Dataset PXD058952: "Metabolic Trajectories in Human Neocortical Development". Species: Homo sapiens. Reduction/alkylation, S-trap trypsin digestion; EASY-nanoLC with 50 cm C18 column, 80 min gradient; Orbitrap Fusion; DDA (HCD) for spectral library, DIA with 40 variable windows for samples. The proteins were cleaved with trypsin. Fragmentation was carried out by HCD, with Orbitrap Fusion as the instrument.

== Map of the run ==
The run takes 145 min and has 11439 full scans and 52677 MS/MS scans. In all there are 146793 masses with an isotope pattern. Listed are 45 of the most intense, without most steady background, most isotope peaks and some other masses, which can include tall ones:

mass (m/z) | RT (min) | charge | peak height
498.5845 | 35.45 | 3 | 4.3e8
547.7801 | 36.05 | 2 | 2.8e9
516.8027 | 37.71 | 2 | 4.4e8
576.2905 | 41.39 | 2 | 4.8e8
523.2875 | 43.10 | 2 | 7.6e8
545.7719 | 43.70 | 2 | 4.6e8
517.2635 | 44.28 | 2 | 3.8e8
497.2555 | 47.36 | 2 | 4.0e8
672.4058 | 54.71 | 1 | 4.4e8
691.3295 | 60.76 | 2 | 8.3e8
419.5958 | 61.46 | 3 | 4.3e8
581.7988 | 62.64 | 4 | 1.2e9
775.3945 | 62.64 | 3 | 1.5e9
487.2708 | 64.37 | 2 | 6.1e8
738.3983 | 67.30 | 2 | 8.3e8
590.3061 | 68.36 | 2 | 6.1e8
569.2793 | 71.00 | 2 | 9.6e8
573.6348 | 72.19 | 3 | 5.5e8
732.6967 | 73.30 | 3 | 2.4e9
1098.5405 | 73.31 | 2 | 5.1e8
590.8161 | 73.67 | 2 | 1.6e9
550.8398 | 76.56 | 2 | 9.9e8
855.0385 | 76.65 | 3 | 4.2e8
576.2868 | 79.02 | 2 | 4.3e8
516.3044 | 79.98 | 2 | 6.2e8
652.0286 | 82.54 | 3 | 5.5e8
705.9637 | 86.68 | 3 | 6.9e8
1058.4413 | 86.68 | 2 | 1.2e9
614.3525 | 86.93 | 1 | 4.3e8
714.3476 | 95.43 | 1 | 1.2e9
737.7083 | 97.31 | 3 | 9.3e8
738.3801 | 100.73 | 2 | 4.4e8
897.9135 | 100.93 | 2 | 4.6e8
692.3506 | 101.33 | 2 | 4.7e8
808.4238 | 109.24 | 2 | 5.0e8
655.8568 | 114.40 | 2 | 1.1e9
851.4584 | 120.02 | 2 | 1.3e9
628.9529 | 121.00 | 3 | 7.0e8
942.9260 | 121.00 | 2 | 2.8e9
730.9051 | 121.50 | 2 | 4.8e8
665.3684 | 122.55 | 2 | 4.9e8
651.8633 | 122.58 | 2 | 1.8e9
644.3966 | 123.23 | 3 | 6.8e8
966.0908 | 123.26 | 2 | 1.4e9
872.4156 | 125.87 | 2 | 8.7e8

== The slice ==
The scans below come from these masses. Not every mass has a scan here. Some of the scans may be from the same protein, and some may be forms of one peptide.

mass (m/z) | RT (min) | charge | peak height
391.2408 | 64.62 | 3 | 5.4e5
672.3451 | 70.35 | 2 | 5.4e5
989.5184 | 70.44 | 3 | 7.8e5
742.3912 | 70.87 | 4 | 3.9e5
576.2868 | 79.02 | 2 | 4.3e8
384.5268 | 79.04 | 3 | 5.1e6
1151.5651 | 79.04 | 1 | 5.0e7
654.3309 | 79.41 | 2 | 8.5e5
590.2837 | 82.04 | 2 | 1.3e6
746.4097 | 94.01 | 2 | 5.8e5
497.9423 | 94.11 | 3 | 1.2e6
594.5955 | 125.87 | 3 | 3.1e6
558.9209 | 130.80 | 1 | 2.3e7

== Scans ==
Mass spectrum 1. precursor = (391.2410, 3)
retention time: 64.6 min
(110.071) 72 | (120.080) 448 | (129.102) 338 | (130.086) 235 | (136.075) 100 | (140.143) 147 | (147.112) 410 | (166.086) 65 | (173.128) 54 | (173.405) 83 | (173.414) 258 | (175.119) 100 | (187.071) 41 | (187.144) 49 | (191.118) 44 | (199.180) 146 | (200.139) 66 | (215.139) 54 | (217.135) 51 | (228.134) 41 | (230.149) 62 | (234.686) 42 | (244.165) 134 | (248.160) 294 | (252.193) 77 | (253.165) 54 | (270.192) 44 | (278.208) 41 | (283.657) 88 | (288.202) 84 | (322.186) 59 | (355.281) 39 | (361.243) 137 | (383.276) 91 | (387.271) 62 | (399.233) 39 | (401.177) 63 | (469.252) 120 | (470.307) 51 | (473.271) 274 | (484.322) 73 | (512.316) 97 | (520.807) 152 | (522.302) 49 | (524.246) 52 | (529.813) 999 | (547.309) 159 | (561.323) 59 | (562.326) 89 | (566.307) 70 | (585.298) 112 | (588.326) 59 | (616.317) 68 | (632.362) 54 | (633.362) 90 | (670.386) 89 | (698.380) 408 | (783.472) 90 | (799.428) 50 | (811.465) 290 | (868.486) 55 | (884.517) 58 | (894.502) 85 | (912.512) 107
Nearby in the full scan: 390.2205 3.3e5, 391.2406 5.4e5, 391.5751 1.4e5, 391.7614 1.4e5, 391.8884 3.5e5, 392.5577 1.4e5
Peak labels: 147.112 y1, 248.160 y2, 361.243 y3, 547.309 y5, 473.271 y8++, 529.813 y9++, 383.276 b3, 811.465 b7, 129.102 y1-H2O, 130.086 y1-NH3, 230.149 y2-H2O, 520.807 y9-H2O++, 199.180 a2, 355.281 a3, 783.472 a7, 187.071 int(EG), 187.144 int(LT-CO), 215.139 int(LT), 270.192 int(LR), 399.233 int(RLE), 512.316 int(LRLE)
Likeliest peptide: LLRLEGELTK
Reliability: 99%
Other contenders: -
Protein: Spliceosome associated factor 3, U4/U6 recycling protein (SART3, Q15020)

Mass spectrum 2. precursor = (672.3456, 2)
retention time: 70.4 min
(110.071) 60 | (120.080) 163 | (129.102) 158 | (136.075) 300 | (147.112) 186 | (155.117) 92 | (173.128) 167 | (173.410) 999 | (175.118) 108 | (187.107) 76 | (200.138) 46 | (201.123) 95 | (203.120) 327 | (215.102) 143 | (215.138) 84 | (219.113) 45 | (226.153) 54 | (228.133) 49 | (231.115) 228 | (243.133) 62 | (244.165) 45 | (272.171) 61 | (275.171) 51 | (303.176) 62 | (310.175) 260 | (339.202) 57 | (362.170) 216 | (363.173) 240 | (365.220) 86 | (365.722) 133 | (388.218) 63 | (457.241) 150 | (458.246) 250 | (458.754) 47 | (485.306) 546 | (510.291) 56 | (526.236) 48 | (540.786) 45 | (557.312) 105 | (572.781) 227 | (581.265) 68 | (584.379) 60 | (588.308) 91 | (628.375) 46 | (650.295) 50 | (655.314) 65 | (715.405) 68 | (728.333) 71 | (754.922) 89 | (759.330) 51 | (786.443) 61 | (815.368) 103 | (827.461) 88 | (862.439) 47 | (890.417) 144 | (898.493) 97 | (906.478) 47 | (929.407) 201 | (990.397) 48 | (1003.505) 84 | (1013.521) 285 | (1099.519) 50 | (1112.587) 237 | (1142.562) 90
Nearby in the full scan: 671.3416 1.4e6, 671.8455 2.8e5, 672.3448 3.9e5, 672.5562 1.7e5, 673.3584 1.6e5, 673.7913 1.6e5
Peak labels: nothing assigned
Likeliest peptide: unknown

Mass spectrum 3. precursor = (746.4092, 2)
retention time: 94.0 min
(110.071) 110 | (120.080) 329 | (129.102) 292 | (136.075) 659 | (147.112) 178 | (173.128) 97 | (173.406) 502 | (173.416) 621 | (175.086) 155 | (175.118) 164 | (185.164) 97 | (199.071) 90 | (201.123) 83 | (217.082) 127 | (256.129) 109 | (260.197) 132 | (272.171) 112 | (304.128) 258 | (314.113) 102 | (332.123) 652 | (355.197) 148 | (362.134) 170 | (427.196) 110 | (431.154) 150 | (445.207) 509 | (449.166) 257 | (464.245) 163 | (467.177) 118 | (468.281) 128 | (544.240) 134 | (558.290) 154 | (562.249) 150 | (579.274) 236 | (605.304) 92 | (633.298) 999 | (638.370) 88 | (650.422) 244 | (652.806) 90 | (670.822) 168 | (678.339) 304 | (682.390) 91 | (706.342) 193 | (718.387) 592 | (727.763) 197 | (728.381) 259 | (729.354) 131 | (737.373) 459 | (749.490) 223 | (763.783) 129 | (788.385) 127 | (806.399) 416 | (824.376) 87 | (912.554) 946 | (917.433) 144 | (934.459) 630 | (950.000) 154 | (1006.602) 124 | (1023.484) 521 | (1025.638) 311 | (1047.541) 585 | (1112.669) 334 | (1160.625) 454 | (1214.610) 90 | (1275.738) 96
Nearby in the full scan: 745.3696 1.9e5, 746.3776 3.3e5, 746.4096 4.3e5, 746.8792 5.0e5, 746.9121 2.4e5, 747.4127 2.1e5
Peak labels: 147.112 y1, 260.197 y2, 650.422 y5, 749.490 y6, 912.554 y7, 1025.638 y8, 1112.669 y9, 1275.738 y10, 638.370 y10++, 217.082 b2, 467.177 b4, 129.102 y1-H2O, 199.071 b2-H2O, 362.134 b3-H2O, 449.166 b4-H2O, 562.249 b5-H2O, 824.376 b7-H2O, 1214.610 b10-H2O, 136.075 immonium Y
Likeliest peptide: ESYSIYVYKVLK
Reliability: 99%
Other contenders: -
Protein: Histone H2B type 1-O (H2BC17, P23527) (or a close relative)

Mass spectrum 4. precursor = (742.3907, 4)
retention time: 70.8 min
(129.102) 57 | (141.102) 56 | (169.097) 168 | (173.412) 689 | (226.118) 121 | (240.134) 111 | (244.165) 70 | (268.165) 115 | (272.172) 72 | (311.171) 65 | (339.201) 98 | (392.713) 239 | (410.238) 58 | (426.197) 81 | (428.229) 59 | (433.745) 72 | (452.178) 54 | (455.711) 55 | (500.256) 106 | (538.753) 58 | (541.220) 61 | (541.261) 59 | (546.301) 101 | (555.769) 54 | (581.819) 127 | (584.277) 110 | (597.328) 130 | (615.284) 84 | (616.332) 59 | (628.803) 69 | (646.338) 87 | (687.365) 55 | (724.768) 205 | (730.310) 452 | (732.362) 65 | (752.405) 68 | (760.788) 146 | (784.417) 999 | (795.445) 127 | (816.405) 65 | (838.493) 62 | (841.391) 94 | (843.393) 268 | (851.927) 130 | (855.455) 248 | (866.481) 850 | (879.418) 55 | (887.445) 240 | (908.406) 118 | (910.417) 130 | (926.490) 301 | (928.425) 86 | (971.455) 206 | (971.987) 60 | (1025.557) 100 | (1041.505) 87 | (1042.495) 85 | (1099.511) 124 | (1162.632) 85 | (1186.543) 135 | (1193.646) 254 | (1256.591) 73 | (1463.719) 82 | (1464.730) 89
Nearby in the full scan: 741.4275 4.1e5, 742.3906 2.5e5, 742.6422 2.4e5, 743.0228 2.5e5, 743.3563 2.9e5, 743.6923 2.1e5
Peak labels: 244.165 y2, 616.332 y6, 687.365 y7, 784.417 y8, 392.713 y8++, 855.455 y9, 428.229 y9++, 926.490 y10, 1025.557 y11, 1193.646 y13, 597.328 y13++, 752.405 y17++, 795.445 b8, 866.481 b9, 433.745 b9++, 546.301 b11++, 1162.632 b12, 581.819 b12++, 646.338 b13++, 1463.719 b15, 732.362 b15++, 816.405 b17++, 851.927 b18++, 887.445 b19++, 129.102 y1-H2O, 141.102 int(AP-CO), 169.097 int(AP), 226.118 int(PQ), 240.134 int(AAP), 268.165 int(PAV), 311.171 int(AAAP), 339.201 int(APAV), 410.238 int(PAVAA), 426.197 int(PQAE), 541.220 int(PQAEN[Deamidated]), 541.261 int(PAATEA), 1464.730 b15 isotope
Likeliest peptide: ALQRPSAAAPQAEN[Deamidated]GPAAAPAVAAPAATEAPK
Reliability: 95%
Other contenders: -
Protein: Spliceosome associated factor 3, U4/U6 recycling protein (SART3, Q15020)

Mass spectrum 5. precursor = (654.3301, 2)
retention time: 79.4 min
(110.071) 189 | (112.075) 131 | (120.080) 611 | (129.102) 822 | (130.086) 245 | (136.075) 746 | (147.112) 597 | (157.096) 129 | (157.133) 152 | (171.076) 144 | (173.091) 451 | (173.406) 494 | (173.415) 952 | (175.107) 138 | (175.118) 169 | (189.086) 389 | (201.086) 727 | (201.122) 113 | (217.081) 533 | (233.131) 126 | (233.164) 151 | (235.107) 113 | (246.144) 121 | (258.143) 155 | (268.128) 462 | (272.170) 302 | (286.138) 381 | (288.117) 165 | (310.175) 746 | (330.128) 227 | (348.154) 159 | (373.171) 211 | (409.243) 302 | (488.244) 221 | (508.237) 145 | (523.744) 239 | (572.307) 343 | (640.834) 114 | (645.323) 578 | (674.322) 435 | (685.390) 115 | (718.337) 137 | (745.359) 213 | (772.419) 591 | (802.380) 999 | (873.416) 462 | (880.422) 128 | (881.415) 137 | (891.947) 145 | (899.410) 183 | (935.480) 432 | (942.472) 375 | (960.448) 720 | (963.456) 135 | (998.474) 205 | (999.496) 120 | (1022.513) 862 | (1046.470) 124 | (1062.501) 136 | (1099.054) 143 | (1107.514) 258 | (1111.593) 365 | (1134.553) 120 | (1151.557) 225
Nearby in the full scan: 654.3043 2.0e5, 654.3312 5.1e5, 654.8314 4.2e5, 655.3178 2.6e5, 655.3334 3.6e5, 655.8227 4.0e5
Peak labels: 147.112 y1, 310.175 y2, 409.243 y3, 572.307 y4, 685.390 y5, 772.419 y6, 935.480 y7, 1022.513 y8, 1151.557 y9, 157.096 b1, 286.138 b2, 373.171 b3, 899.410 b7, 998.474 b8, 130.086 y1-NH3, 268.128 b2-H2O, 718.337 b6-H2O, 129.102 a1, 258.143 a2, 645.323 precursor-H2O++, 189.086 int(ES-CO), 201.122 int(SI), 217.081 int(ES), 136.075 immonium Y
Likeliest peptide: [Formyl]-KESYSIYVYK
Reliability: 85%
Other contenders: none of these [15%]
Protein: Histone H2B type 1-O (H2BC17, P23527) (or a close relative)

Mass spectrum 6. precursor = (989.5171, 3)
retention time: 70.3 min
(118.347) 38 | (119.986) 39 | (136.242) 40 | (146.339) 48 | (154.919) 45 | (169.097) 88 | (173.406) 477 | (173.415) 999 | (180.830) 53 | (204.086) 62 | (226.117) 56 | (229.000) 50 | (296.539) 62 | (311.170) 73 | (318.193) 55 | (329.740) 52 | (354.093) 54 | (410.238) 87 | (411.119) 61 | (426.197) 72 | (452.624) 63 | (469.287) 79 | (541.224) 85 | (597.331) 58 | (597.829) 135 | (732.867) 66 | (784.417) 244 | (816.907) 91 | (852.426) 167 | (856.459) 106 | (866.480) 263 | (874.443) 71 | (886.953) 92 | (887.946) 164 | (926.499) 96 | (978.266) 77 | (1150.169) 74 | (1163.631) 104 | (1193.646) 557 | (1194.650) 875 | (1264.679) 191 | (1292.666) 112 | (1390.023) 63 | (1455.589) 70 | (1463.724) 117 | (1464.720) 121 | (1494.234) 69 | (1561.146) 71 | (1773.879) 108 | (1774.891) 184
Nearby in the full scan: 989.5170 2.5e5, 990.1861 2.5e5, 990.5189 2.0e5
Peak labels: 784.417 y8, 926.499 y10, 1193.646 y13, 597.331 y13++, 1264.679 y14, 469.287 b4, 866.480 b9, 1463.724 b15, 1773.879 b19, 226.117 int(GPA), 311.170 int(AAAP), 410.238 int(PAVAA), 426.197 int(PQAE), 541.224 int(PQAEN[Deamidated]), 1464.720 b15 isotope, 1774.891 b19 isotope
Likeliest peptide: ALQRPSAAAPQAEN[Deamidated]GPAAAPAVAAPAATEAPK
Reliability: 40%
Other contenders: ALQRPSAAAPQ[Deamidated]AENGPAAAPAVAAPAATEAPK [20%]; none of these [40%]
Protein: Spliceosome associated factor 3, U4/U6 recycling protein (SART3, Q15020), if the peptide is right

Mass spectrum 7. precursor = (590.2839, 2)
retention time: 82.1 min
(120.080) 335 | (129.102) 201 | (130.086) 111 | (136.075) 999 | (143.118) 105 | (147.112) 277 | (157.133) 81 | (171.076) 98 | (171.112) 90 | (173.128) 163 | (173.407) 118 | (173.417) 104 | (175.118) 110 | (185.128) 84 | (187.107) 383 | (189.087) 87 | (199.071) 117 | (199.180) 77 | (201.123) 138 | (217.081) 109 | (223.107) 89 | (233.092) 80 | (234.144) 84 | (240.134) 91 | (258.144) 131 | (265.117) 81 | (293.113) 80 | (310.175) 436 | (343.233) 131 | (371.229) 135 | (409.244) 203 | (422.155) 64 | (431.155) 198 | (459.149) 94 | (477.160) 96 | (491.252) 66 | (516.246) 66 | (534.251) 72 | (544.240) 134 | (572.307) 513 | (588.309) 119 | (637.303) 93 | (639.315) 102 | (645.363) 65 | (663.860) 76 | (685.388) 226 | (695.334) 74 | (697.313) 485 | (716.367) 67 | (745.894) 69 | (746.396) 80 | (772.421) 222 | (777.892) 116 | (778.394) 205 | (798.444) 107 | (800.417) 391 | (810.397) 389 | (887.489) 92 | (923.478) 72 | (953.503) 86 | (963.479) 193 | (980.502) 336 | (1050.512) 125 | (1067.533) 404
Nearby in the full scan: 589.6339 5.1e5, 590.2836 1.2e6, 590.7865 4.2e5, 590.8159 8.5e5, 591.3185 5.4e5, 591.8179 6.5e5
Compared with scan 5, the neutral mass is about 128.09 Da lighter. Shared peaks include that scan's y1, y2, y3, y4 and y5.
Peak labels: 147.112 y1, 310.175 y2, 409.244 y3, 572.307 y4, 685.388 y5, 800.417 y6, 963.479 y7, 1050.512 y8, 217.081 b2, 129.102 y1-H2O, 130.086 y1-NH3, 199.071 b2-H2O, 477.160 b4-H2O, 189.087 a2, 491.252 int(S[Formyl]IYV), 136.075 immonium Y
Likeliest peptide: ESYS[Formyl]IYVYK
Reliability: 90%
Other contenders: -
Protein: Histone H2B type 1-O (H2BC17, P23527) (or a close relative)

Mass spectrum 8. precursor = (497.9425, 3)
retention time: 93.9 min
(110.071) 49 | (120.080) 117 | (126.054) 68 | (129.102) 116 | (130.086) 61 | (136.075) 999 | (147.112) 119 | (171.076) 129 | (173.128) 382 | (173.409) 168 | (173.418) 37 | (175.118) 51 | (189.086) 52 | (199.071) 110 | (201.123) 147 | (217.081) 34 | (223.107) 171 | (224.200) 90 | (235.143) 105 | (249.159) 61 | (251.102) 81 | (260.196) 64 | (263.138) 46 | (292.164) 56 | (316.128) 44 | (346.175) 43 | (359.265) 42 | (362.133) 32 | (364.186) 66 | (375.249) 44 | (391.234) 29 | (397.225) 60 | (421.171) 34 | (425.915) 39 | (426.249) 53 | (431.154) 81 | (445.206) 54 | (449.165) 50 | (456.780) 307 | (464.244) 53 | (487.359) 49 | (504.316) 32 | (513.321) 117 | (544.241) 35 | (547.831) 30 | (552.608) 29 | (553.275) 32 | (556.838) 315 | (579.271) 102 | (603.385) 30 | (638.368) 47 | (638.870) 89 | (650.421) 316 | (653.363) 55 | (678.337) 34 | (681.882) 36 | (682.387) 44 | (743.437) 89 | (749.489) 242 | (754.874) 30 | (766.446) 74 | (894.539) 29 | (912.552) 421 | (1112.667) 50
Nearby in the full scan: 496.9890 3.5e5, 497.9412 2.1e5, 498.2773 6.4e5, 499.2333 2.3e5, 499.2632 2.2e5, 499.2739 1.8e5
Same neutral mass as scan 3, at another charge and at about the same time. The peaks in common include scan 3's b2, y1, y2, y5, y6, y7, y9 and y10++.
Peak labels: 147.112 y1, 260.196 y2, 359.265 y3, 487.359 y4, 650.421 y5, 749.489 y6, 375.249 y6++, 912.552 y7, 456.780 y7++, 513.321 y8++, 1112.667 y9, 556.838 y9++, 638.368 y10++, 425.915 y10+++, 681.882 y11++, 217.081 b2, 129.102 y1-H2O, 130.086 y1-NH3, 547.831 y9-H2O++, 199.071 b2-H2O, 362.133 b3-H2O, 449.165 b4-H2O, 189.086 a2, 173.128 int(SI-CO), 201.123 int(SI), 223.107 int(SY-CO), 235.143 int(YV-CO), 251.102 int(SY), 263.138 int(YV), 292.164 int(YK), 346.175 int(YSI-H2O), 364.186 int(YSI), 391.234 int(VYK), 504.316 int(YKVL), 136.075 immonium Y, 426.249 y10+++ isotope, 682.387 y11++ isotope
Likeliest peptide: ESYSIYVYKVLK
Reliability: 99%
Other contenders: -
Protein: Histone H2B type 1-O (H2BC17, P23527) (or a close relative)

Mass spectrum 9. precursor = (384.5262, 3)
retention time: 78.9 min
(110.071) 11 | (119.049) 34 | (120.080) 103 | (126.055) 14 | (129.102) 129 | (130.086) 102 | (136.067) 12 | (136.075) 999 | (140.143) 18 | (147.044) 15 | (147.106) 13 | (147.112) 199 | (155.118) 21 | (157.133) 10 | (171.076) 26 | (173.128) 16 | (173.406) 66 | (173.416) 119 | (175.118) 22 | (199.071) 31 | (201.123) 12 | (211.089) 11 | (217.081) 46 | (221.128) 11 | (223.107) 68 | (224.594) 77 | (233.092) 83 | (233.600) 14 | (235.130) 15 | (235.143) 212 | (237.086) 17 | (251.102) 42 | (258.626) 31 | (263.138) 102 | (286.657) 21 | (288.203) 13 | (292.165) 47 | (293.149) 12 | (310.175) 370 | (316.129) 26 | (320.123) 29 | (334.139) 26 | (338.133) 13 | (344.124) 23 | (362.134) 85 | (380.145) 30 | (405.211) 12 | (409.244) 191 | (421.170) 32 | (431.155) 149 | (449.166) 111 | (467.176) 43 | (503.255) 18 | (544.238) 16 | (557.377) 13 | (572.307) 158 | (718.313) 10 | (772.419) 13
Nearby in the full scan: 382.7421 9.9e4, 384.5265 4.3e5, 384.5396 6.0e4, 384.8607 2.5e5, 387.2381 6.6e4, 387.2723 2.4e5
Relative to scan 7, this peptide measures about 28.00 Da lighter. The peaks in common include that scan's b2, y1, y2, y3 and y4. Moved by the same mass: that scan's y6 to 772.419.
Peak labels: 147.112 y1, 310.175 y2, 409.244 y3, 572.307 y4, 286.657 y4++, 772.419 y6, 217.081 b2, 380.145 b3, 467.176 b4, 129.102 y1-H2O, 130.086 y1-NH3, 292.165 y2-H2O, 293.149 y2-NH3, 199.071 b2-H2O, 362.134 b3-H2O, 449.166 b4-H2O, 173.128 int(SI-CO), 201.123 int(SI), 223.107 int(SY-CO), 233.092 int(SY-H2O), 235.143 int(YV-CO), 251.102 int(SY), 263.138 int(YV), 320.123 int(SYS-H2O), 338.133 int(SYS), 136.075 immonium Y
Likeliest peptide: ESYSIYVYK
Reliability: 99%
Other contenders: -
Protein: Histone H2B type 1-O (H2BC17, P23527) (or a close relative)

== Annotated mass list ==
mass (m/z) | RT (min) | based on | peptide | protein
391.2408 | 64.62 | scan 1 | LLRLEGELTK | SART3
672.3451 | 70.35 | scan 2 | unknown | -
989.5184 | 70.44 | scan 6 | ALQRPSAAAPQAEN[Deamidated]GPAAAPAVAAPAATEAPK (only a guess) | SART3, if the peptide is right
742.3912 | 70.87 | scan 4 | ALQRPSAAAPQAEN[Deamidated]GPAAAPAVAAPAATEAPK | SART3
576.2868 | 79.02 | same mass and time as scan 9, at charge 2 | ESYSIYVYK | H2BC17 (or a close relative)
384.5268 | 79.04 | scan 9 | ESYSIYVYK | H2BC17 (or a close relative)
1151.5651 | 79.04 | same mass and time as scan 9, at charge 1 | ESYSIYVYK | H2BC17 (or a close relative)
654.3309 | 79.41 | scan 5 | [Formyl]-KESYSIYVYK | H2BC17 (or a close relative)
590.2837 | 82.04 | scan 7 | ESYS[Formyl]IYVYK | H2BC17 (or a close relative)
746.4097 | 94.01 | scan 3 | ESYSIYVYKVLK | H2BC17 (or a close relative)
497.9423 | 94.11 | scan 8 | ESYSIYVYKVLK | H2BC17 (or a close relative)
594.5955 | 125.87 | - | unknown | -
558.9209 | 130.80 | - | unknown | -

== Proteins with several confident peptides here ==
- Scans 1 and 4: 2 peptides of Spliceosome associated factor 3, U4/U6 recycling protein (SART3, Q15020). These scans cover residues 121-130 and 919-950 of its 963 residues. Scan 6 may belong here too.
- Scans 3, 5, 7, 8 and 9: 3 peptides of Histone H2B type 1-O (H2BC17, P23527). These scans cover residues 35-47 of its 126 residues. Each could also come from a close relative.